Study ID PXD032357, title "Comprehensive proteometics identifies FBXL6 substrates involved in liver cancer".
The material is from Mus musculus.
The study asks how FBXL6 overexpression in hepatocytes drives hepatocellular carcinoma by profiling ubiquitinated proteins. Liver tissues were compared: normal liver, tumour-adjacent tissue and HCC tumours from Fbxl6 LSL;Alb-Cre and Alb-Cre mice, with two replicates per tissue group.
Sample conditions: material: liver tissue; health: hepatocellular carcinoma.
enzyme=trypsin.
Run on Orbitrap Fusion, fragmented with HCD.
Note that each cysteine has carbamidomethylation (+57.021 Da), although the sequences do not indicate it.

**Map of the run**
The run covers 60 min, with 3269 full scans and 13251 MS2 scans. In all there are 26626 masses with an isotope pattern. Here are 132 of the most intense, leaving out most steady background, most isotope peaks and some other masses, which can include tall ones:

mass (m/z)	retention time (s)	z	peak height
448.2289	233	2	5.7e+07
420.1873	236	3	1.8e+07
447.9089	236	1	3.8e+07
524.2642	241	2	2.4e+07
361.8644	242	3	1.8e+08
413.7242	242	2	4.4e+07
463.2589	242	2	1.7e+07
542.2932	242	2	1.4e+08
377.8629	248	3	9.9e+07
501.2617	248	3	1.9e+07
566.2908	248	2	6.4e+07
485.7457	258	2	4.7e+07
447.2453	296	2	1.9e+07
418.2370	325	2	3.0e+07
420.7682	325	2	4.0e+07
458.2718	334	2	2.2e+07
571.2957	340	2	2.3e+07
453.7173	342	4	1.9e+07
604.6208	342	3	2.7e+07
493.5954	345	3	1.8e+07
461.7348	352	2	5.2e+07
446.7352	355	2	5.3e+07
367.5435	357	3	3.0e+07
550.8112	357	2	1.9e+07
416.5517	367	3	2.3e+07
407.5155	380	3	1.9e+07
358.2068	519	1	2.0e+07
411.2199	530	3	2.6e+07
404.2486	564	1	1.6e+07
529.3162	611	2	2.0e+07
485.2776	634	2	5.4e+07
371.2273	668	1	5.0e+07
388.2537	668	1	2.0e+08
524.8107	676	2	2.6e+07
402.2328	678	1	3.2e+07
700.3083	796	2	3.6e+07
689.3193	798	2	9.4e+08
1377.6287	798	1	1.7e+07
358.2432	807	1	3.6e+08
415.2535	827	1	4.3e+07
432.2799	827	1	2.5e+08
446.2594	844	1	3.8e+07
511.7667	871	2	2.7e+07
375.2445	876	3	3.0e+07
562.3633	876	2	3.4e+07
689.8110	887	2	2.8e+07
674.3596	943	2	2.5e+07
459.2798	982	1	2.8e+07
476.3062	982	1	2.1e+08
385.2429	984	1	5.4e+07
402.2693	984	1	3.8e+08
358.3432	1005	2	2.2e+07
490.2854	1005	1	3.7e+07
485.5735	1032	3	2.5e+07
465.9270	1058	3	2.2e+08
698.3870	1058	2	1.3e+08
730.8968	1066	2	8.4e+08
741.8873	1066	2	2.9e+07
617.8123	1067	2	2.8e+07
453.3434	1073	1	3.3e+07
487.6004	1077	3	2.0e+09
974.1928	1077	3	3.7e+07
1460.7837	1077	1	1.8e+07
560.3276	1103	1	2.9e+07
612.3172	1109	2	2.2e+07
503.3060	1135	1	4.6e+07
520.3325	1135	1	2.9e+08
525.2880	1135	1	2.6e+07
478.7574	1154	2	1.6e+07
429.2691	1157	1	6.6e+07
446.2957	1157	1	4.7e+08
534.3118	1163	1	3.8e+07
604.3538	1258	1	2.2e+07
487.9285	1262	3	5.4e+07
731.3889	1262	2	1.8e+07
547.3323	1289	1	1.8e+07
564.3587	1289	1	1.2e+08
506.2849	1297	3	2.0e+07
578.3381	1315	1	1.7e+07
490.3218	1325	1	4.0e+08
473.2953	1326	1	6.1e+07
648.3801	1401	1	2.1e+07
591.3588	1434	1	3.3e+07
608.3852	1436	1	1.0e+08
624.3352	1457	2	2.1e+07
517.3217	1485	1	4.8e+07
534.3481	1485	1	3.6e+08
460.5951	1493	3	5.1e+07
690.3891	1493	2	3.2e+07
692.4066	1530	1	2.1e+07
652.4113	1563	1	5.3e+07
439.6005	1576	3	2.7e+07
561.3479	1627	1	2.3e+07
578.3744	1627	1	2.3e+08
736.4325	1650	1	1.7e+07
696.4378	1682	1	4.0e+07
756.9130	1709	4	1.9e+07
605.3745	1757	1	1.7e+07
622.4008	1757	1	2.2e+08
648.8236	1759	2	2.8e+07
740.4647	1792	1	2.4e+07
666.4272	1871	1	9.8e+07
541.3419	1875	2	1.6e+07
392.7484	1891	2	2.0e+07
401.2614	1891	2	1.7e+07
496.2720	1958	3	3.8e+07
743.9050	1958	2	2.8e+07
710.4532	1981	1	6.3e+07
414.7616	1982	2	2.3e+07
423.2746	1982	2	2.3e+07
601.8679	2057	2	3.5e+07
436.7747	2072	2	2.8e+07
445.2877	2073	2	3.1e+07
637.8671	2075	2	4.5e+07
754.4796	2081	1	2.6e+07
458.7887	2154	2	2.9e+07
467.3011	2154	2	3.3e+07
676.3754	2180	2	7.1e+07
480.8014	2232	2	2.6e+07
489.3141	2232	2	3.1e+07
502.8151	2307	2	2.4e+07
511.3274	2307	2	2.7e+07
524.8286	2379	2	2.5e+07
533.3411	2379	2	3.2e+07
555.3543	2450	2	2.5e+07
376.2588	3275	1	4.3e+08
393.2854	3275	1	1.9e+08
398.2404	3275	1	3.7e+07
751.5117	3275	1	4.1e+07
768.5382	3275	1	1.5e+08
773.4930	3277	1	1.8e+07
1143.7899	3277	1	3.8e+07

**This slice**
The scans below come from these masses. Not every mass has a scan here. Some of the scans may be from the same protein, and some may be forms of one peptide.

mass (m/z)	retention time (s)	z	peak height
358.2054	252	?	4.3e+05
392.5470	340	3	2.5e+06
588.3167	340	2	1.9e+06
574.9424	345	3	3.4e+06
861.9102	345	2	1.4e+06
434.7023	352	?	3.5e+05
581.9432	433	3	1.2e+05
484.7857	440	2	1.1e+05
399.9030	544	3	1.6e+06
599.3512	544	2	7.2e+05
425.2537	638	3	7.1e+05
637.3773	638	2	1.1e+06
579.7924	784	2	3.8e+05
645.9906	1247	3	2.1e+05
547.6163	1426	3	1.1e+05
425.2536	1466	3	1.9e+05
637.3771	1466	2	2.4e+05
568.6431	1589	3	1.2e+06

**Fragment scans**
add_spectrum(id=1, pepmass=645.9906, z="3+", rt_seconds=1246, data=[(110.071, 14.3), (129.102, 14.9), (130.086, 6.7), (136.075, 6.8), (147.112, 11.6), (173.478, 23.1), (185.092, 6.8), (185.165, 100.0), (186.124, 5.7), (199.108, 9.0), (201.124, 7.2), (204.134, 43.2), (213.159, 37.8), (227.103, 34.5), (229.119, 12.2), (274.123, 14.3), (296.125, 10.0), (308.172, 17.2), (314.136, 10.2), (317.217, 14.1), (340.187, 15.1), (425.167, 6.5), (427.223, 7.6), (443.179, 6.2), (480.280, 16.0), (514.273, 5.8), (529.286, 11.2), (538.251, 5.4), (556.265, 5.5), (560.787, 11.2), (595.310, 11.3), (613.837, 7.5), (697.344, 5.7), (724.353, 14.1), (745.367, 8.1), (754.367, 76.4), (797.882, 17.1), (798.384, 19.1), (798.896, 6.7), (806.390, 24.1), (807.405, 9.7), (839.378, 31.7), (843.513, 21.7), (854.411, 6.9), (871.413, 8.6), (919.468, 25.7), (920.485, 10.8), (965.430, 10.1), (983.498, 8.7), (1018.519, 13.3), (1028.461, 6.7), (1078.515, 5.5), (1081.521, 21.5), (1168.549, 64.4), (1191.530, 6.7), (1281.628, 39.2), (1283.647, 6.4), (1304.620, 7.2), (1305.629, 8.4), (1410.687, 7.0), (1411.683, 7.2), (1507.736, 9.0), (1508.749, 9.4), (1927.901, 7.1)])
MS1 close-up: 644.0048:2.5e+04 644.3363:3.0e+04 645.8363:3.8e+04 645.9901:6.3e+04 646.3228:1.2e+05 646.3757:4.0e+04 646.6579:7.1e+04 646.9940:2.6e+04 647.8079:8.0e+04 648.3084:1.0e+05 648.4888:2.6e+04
Fragment assignments: 147.112 y1; 204.134 y2; 317.217 y3; 480.280 y4; 595.310 y5; 724.353 y6; 839.378 y7; 1081.521 y8; 1168.549 y9; 1281.628 y10; 1410.687 y11; 1507.736 y12; 754.367 y12^2; 797.882 y13^2; 213.159 b2; 129.102 y1-18; 130.086 y1-17; 186.124 y2-18; 745.367 y12-18^2; 185.165 a2; 185.092 int(SP); 199.108 int(PE-28); 201.124 int(LS); 227.103 int(PE); 229.119 int(VE); 296.125 int(ESP-18); 314.136 int(ESP); 340.187 int(PEL); 443.179 int(ESPE); 136.075 Imm-Y; 798.384 y13^2 13C; 1411.683 y11 13C; 1508.749 y12 13C
Best match: IVESPELSK[GG]DEDYLGK
How sure: near certain
Source protein: SEC23-interacting protein (Sec23ip, G3X928)

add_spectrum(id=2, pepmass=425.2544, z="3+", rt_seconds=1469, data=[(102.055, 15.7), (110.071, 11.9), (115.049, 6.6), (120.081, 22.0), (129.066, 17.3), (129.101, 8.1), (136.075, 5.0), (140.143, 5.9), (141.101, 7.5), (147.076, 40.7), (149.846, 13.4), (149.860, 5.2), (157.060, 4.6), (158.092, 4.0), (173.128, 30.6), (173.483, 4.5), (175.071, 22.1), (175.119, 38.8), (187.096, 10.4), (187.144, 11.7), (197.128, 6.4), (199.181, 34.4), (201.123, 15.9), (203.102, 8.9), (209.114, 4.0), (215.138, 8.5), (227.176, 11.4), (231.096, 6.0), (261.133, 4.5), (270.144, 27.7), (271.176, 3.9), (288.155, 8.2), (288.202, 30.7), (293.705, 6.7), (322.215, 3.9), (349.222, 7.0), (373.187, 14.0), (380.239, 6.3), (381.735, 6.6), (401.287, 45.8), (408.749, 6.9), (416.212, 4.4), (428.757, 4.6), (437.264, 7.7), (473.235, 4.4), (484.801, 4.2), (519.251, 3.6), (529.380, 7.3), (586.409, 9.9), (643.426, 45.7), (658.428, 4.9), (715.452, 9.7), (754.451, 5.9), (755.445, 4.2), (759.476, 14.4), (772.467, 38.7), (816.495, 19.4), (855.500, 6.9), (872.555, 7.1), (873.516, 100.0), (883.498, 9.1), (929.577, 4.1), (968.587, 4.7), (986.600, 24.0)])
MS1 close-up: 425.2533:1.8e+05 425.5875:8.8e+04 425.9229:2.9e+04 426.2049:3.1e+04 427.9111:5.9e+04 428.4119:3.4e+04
Fragment assignments: 175.119 y1; 288.202 y2; 401.287 y3; 643.426 y4; 322.215 y4^2; 772.467 y5; 873.516 y6; 437.264 y6^2; 986.600 y7; 175.071 b2; 288.155 b3; 158.092 y1-17; 271.176 y2-17; 754.451 y5-18; 755.445 y5-17; 855.500 y6-18; 968.587 y7-18; 484.801 y7-18^2; 157.060 b2-18; 270.144 b3-18; 147.076 a2; 173.128 int(SL-28); 187.144 int(LT-28); 197.128 int(LT-18); 199.181 int(LL-28); 201.123 int(SL); 203.102 int(TE-28); 215.138 int(LT); 227.176 int(LL); 231.096 int(TE); 473.235 int(TEK[GG]); 102.055 Imm-E
Best match: SSLLTEK[GG]LLR
How sure: near certain
Source protein: E3 ubiquitin-protein ligase HUWE1 (Huwe1, Q7TMY8)

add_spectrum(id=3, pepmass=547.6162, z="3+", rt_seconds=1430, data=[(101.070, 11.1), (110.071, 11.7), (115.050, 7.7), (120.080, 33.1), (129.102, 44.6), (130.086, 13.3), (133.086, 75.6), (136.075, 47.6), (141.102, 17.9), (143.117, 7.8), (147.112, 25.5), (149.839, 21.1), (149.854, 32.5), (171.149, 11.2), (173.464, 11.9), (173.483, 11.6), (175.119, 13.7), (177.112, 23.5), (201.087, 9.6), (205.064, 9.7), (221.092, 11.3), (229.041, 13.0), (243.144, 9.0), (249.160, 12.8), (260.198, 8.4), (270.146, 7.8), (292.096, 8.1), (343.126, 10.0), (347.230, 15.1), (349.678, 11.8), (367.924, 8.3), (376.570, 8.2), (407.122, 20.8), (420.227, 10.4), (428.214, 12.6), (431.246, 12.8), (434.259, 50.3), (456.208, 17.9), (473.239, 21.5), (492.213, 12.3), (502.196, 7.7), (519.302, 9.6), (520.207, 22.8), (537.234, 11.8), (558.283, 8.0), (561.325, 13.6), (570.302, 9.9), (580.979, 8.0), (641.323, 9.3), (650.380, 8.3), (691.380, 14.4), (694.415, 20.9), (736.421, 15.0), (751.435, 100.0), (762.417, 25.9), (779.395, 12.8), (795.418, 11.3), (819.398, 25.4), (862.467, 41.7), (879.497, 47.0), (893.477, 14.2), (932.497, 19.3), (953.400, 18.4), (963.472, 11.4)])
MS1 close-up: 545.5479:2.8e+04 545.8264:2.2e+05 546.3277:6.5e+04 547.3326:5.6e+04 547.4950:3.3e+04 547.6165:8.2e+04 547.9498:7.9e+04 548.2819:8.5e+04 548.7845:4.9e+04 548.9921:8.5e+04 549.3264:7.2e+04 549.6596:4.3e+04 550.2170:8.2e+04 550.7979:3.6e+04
Fragment assignments: 147.112 y1; 260.198 y2; 347.230 y3; 434.259 y4; 694.415 y6; 751.435 y7; 879.497 y8; 561.325 y9^2; 205.064 b2; 292.096 b3; 407.122 b4; 520.207 b5; 129.102 y1-18; 130.086 y1-17; 862.467 y8-17; 431.246 y8-18^2; 343.126 b4-64; 456.208 b5-64; 502.196 b5-18; 492.213 a5; 101.070 Imm-Q; 120.080 Imm-F
Best match: M[Oxidation]GSDLK[GG]QGFISSLK
How sure: near certain
Source protein: SEC23-interacting protein (Sec23ip, G3X928)

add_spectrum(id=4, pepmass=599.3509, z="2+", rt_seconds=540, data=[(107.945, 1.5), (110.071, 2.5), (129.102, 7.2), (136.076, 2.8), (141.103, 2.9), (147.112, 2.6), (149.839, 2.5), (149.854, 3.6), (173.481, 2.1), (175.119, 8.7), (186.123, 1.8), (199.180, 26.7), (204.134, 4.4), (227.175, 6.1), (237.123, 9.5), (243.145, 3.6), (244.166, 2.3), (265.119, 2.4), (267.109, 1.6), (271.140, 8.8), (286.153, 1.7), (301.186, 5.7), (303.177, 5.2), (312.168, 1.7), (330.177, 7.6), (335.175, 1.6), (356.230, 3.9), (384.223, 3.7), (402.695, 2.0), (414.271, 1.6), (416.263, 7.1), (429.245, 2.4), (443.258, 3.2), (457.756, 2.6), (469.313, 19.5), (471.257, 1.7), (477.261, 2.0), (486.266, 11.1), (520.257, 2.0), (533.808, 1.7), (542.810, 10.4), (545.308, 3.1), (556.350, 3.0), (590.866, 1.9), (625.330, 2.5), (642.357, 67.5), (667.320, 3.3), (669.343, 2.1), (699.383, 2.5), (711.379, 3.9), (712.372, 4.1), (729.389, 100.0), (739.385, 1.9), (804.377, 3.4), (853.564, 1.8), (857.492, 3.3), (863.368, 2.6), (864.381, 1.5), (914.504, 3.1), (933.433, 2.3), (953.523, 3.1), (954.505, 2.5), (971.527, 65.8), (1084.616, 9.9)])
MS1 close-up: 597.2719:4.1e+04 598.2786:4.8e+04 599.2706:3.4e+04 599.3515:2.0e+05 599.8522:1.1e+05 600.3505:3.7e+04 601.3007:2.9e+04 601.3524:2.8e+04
Fragment assignments: 175.119 y1; 303.177 y2; 416.263 y3; 545.308 y4; 642.357 y5; 729.389 y6; 971.527 y7; 486.266 y7^2; 1084.616 y8; 542.810 y8^2; 227.175 b2; 469.313 b3; 556.350 b4; 286.153 y2-17; 625.330 y5-17; 711.379 y6-18; 953.523 y7-18; 954.505 y7-17; 477.261 y7-18^2; 533.808 y8-18^2; 199.180 a2; 312.168 int(K[GG]S-18); 330.177 int(K[GG]S); 356.230 int(LK[GG]); 443.258 int(LK[GG]S)
Best match: ILK[GG]SPEIQR
How sure: near certain
Source protein: Large ribosomal subunit protein uL4 (Rpl4, Q9D8E6)

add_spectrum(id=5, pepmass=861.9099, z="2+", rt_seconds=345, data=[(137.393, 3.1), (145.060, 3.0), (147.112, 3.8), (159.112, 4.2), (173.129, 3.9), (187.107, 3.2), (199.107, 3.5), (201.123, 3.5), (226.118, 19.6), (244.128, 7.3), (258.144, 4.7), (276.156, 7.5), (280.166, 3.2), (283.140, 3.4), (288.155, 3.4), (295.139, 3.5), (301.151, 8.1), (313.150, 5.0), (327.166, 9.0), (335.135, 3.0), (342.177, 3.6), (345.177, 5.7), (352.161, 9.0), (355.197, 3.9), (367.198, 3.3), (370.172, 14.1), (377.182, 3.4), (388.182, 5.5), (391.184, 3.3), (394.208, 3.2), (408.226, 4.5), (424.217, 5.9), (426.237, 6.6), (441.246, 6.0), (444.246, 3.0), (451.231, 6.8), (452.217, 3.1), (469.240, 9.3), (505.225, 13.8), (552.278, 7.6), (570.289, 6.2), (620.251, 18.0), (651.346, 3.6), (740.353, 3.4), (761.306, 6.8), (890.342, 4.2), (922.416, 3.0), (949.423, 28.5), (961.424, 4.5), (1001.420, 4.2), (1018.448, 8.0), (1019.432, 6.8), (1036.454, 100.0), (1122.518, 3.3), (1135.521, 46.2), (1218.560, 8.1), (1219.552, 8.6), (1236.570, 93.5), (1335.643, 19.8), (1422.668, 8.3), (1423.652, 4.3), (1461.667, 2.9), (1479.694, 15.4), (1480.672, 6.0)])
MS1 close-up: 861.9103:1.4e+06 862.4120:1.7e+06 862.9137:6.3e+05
Fragment assignments: 147.112 y1; 276.156 y2; 391.184 y3; 505.225 y4; 620.251 y5; 949.423 y7; 1036.454 y8; 1135.521 y9; 1236.570 y10; 1335.643 y11; 1422.668 y12; 1479.694 y13; 740.353 y13^2; 145.060 b2; 244.128 b3; 301.151 b4; 388.182 b5; 258.144 y2-18; 1018.448 y8-18; 1019.432 y8-17; 1218.560 y10-18; 1219.552 y10-17; 1461.667 y13-18; 226.118 b3-18; 283.140 b4-18; 370.172 b5-18; 469.240 b6-18; 570.289 b7-18; 159.112 int(SV-28); 173.129 int(VT-28); 187.107 int(SV); 201.123 int(VT); 288.155 int(SVT); 345.177 int(GSVT)
Best match: GSVGSVTVSSK[GG]DNDEK
How sure: near certain
Source protein: Protein EFR3 homolog A (Efr3a, Q8BG67)

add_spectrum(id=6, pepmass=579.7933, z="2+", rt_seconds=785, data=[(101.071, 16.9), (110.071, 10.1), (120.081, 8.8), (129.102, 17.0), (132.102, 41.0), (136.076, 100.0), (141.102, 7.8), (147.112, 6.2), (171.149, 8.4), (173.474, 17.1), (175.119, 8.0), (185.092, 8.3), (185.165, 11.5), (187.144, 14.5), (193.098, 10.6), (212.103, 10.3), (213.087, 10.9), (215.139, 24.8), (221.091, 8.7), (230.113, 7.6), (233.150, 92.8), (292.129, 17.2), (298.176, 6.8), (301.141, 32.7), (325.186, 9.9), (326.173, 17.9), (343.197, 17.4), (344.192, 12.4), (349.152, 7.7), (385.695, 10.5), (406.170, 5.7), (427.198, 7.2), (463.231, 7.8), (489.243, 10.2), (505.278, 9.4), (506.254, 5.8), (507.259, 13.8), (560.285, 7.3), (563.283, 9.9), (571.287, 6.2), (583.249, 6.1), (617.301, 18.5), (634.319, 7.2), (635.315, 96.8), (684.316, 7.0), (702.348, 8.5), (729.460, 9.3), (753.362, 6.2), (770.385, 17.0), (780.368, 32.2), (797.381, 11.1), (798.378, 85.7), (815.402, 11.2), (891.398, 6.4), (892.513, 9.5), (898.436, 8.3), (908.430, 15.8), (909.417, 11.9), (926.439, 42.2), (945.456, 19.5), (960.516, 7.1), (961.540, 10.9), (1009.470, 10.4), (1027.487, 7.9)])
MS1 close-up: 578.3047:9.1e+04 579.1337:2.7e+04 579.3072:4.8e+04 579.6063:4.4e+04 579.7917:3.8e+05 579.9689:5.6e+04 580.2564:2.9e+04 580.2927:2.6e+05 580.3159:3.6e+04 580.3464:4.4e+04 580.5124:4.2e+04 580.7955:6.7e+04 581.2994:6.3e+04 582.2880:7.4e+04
Fragment assignments: 132.102 y1; 233.150 y2; 815.402 y7; 344.192 b2; 507.259 b3; 635.315 b5; 798.378 b6; 926.439 b7; 1027.487 b8; 215.139 y2-18; 343.197 y3-18; 506.254 y4-18; 563.283 y5-18; 634.319 y6-18; 797.381 y7-18; 898.436 y8-18; 489.243 b3-18; 560.285 b4-18; 617.301 b5-18; 780.368 b6-18; 908.430 b7-18; 909.417 b7-17; 1009.470 b8-18; 770.385 a6; 571.287 precursor-17^2; 193.098 int(GY-28); 212.103 int(QT-18); 221.091 int(GY); 230.113 int(QT); 292.129 int(YQ); 349.152 int(GYQ); 101.071 Imm-Q; 136.076 Imm-Y
Best match: K[GG]TYAGYQTL
How sure: near certain
Source protein: Isoform LAMP-2C of Lysosome-associated membrane glycoprotein 2 (Lamp2, P17047-3) (or a close relative)

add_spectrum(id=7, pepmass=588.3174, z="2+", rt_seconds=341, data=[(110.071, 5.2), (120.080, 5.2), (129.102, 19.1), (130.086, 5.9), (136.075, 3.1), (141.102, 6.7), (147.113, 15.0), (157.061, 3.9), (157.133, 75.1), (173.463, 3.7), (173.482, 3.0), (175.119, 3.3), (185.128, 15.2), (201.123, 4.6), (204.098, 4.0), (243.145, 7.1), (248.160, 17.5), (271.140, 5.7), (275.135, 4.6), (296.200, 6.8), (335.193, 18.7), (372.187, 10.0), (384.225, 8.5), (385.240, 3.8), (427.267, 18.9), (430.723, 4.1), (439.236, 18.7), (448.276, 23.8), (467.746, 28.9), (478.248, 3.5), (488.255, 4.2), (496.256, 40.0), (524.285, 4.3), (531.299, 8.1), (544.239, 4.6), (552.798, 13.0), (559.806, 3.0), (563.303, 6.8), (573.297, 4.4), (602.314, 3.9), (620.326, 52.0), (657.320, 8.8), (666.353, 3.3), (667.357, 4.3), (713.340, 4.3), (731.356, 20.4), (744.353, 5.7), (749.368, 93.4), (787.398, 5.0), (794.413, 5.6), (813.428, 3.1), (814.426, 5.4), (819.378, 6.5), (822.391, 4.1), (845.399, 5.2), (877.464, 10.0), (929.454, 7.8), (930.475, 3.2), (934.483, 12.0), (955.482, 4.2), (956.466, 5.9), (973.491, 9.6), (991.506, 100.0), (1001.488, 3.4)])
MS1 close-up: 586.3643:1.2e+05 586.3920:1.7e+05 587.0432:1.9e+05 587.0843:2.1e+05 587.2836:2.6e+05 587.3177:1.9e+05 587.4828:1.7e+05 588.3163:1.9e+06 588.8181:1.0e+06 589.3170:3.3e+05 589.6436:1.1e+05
Fragment assignments: 147.113 y1; 248.160 y2; 335.193 y3; 448.276 y4; 563.303 y5; 620.326 y6; 749.368 y7; 991.506 y8; 496.256 y8^2; 552.798 y9^2; 185.128 b2; 427.267 b3; 129.102 y1-18; 130.086 y1-17; 602.314 y6-18; 731.356 y7-18; 973.491 y8-18; 157.133 a2; 201.123 int(LS); 372.187 int(K[GG]E); 544.239 int(K[GG]EGD)
Best match: AIK[GG]EGDLSTK
How sure: near certain
Source protein: Protein-glutamine gamma-glutamyltransferase 2 (Tgm2, P21981)

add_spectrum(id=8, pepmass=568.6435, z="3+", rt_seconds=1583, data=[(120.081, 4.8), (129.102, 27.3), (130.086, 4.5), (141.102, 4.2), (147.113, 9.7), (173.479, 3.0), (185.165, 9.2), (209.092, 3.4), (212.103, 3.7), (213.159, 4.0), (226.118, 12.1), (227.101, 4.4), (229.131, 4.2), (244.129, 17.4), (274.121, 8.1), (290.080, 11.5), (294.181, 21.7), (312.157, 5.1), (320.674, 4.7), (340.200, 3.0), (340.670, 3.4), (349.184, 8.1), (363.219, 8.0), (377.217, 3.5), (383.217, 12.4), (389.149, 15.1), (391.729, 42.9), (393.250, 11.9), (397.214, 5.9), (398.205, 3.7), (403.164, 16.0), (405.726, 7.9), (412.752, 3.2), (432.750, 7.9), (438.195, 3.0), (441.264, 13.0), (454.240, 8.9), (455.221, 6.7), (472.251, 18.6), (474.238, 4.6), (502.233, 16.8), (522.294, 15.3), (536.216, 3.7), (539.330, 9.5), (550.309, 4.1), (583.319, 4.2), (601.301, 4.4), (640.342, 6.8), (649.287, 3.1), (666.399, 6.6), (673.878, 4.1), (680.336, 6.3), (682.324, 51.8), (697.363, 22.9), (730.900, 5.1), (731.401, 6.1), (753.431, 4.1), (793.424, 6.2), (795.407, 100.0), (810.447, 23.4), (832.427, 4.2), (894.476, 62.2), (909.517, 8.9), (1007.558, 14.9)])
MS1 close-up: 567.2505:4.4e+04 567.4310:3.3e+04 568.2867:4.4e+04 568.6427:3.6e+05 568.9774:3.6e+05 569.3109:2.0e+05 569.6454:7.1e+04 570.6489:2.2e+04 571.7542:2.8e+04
Fragment assignments: 147.113 y1; 294.181 y2; 393.250 y3; 522.294 y4; 682.324 y5; 795.407 y6; 398.205 y6^2; 894.476 y7; 1007.558 y8; 730.900 y11^2; 244.129 b2; 455.221 b4; 697.363 b5; 349.184 b5^2; 810.447 b6; 405.726 b6^2; 909.517 b7; 129.102 y1-18; 130.086 y1-17; 226.118 b2-18; 227.101 b2-17; 438.195 b4-17; 680.336 b5-17; 340.670 b5-17^2; 793.424 b6-17; 397.214 b6-17^2; 185.165 int(LV-28); 212.103 int(PN); 213.159 int(LV); 274.121 int(LC); 290.080 int(CE); 389.149 int(CEV); 403.164 int(LCE); 454.240 int(PNK[GG]); 502.233 int(VLCE); 536.216 int(CEVF); 120.081 Imm-F; 731.401 y11^2 13C
Best match: KDPNK[GG]LVLCEVFK
How sure: near certain
Source protein: Glutamine synthetase (Glul, P15105)

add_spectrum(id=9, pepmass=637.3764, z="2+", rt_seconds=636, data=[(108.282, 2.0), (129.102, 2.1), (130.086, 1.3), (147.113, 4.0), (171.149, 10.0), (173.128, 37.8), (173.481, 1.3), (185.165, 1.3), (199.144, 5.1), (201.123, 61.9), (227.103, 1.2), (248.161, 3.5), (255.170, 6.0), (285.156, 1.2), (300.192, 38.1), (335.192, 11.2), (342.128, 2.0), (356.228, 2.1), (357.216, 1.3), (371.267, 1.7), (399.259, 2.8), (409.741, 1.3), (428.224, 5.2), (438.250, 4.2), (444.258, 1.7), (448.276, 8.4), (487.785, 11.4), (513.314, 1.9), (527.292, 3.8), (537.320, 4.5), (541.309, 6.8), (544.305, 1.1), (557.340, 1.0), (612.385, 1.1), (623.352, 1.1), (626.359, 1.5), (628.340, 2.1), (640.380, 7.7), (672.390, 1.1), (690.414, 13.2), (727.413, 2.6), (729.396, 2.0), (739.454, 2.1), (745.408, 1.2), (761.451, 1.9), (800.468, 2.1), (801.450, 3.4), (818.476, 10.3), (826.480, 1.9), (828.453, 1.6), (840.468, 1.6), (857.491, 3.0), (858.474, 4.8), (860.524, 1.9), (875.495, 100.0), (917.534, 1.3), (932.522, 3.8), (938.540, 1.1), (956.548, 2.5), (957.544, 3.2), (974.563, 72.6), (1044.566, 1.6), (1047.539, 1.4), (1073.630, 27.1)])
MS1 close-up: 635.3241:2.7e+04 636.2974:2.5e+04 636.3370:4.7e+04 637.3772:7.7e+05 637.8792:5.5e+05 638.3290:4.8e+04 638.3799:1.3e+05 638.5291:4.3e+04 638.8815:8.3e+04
Fragment assignments: 147.113 y1; 248.161 y2; 335.192 y3; 448.276 y4; 690.414 y5; 818.476 y6; 409.741 y6^2; 875.495 y7; 438.250 y7^2; 974.563 y8; 487.785 y8^2; 1073.630 y9; 537.320 y9^2; 201.123 b2; 300.192 b3; 399.259 b4; 826.480 b7; 129.102 y1-18; 130.086 y1-17; 800.468 y6-18; 801.450 y6-17; 857.491 y7-18; 858.474 y7-17; 956.548 y8-18; 957.544 y8-17; 173.128 a2; 371.267 a4; 171.149 int(VV-28); 199.144 int(VV); 285.156 int(VGQ); 356.228 int(K[GG]I); 428.224 int(GQK[GG]); 527.292 int(VGQK[GG]); 541.309 int(GQK[GG]I); 544.305 int(K[GG]IST)
Best match: SLVVGQK[GG]ISTK
How sure: near certain
Source protein: Protein-glutamine gamma-glutamyltransferase 2 (Tgm2, P21981)

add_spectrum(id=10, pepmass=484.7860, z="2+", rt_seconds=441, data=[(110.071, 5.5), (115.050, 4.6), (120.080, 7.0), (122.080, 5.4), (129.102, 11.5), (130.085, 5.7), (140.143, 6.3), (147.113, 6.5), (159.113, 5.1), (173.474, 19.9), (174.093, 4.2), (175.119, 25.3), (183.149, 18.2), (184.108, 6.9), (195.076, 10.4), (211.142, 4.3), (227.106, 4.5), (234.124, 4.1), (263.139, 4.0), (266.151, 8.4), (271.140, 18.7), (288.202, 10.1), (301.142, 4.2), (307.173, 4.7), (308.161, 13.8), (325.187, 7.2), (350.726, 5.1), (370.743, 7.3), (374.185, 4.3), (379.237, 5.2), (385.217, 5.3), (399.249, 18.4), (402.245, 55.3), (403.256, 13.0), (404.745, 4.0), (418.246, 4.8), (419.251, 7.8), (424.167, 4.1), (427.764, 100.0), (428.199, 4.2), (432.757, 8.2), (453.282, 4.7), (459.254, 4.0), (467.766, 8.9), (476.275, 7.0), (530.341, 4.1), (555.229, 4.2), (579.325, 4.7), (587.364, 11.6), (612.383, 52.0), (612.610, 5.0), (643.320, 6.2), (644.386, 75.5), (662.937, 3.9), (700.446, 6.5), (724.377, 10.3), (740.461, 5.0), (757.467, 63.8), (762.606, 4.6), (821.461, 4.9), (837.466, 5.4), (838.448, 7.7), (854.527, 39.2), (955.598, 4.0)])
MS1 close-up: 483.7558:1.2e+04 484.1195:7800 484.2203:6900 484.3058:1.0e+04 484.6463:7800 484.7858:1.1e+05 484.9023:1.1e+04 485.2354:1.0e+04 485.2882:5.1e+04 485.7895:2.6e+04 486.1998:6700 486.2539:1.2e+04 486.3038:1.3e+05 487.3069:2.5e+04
Fragment assignments: 175.119 y1; 288.202 y2; 402.245 y3; 644.386 y4; 757.467 y5; 379.237 y5^2; 854.527 y6; 427.764 y6^2; 325.187 b3; 385.217 y3-17; 419.251 y6-17^2; 195.076 b2-17; 307.173 b3-18; 308.161 b3-17; 184.108 a2; 476.275 precursor-17^2; 183.149 int(PL-28); 211.142 int(PL); 453.282 int(PLK[GG])
Best match: NPLK[GG]NLR
How sure: near certain
Source protein: Large ribosomal subunit protein uL4 (Rpl4, Q9D8E6) (or a close relative)

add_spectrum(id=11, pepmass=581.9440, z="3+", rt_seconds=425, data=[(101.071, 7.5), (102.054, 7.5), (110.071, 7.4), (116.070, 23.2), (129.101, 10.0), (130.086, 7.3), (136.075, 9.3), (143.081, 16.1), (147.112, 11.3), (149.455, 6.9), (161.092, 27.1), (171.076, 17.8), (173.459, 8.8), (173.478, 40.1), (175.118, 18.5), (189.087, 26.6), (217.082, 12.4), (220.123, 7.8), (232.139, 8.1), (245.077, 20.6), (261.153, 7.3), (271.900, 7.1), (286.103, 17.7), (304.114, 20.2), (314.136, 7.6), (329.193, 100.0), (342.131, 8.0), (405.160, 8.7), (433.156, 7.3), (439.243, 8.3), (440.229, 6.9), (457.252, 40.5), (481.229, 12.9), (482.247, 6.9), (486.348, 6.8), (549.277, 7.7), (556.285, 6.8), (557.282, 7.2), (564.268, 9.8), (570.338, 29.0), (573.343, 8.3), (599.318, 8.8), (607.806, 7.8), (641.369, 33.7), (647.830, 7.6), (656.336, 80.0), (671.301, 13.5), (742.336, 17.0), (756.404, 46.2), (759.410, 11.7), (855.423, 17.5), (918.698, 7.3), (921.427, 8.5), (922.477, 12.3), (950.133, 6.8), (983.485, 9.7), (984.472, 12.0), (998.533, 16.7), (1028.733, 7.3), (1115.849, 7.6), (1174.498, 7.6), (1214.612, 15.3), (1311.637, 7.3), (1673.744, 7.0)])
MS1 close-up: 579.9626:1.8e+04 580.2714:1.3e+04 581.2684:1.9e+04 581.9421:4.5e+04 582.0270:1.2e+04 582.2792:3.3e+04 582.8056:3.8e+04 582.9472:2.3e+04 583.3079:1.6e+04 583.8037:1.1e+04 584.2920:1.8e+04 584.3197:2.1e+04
Fragment assignments: 175.118 y1; 232.139 y2; 329.193 y3; 457.252 y4; 570.338 y5; 641.369 y6; 756.404 y7; 998.533 y8; 1214.612 y10; 607.806 y10^2; 656.336 y11^2; 189.087 b2; 304.114 b3; 433.156 b4; 1174.498 b10; 439.243 y4-18; 440.229 y4-17; 647.830 y11-17^2; 171.076 b2-18; 286.103 b3-18; 161.092 a2; 405.160 a4; 217.082 int(TD); 245.077 int(DE); 314.136 int(EPS); 342.131 int(DEP); 671.301 int(PSEK[GG]D); 742.336 int(PSEK[GG]DA); 101.071 Imm-Q; 102.054 Imm-E
Best match: STDEPSEK[GG]DALQPGR
How sure: near certain
Source protein: Fructose-1,6-bisphosphatase 1 (Fbp1, Q9QXD6)

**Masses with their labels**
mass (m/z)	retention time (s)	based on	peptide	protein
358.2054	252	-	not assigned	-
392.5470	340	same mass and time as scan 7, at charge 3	AIK[GG]EGDLSTK	Tgm2
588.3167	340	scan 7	AIK[GG]EGDLSTK	Tgm2
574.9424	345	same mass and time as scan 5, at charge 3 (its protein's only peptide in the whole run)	GSVGSVTVSSK[GG]DNDEK	Efr3a (rests on one peptide)
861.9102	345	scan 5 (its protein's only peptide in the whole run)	GSVGSVTVSSK[GG]DNDEK	Efr3a (rests on one peptide)
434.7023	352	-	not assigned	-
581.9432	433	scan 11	STDEPSEK[GG]DALQPGR	Fbp1
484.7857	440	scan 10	NPLK[GG]NLR	Rpl4 (or a close relative)
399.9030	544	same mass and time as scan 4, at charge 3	ILK[GG]SPEIQR	Rpl4
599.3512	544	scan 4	ILK[GG]SPEIQR	Rpl4
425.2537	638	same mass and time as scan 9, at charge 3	SLVVGQK[GG]ISTK	Tgm2
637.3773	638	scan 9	SLVVGQK[GG]ISTK	Tgm2
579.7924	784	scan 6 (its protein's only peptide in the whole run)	K[GG]TYAGYQTL	Lamp2 (or a close relative) (rests on one peptide)
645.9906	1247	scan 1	IVESPELSK[GG]DEDYLGK	Sec23ip
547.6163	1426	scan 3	M[Oxidation]GSDLK[GG]QGFISSLK	Sec23ip
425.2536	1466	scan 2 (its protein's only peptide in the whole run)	SSLLTEK[GG]LLR	Huwe1 (rests on one peptide)
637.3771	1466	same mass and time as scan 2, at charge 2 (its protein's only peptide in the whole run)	SSLLTEK[GG]LLR	Huwe1 (rests on one peptide)
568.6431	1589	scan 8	KDPNK[GG]LVLCEVFK	Glul

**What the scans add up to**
- Scans 1 and 3: 2 peptides of SEC23-interacting protein (Sec23ip, G3X928). These scans cover residues 864-877 and 921-936 of its 998 residues.
- Scans 4 and 10: 2 peptides of Large ribosomal subunit protein uL4 (Rpl4, Q9D8E6). These scans cover residues 292-300 and 317-323 of its 419 residues. 1 of the peptides could also come from a close relative.
- Scans 7 and 9: 2 peptides of Protein-glutamine gamma-glutamyltransferase 2 (Tgm2, P21981). These scans cover residues 378-387 and 419-429 of its 686 residues.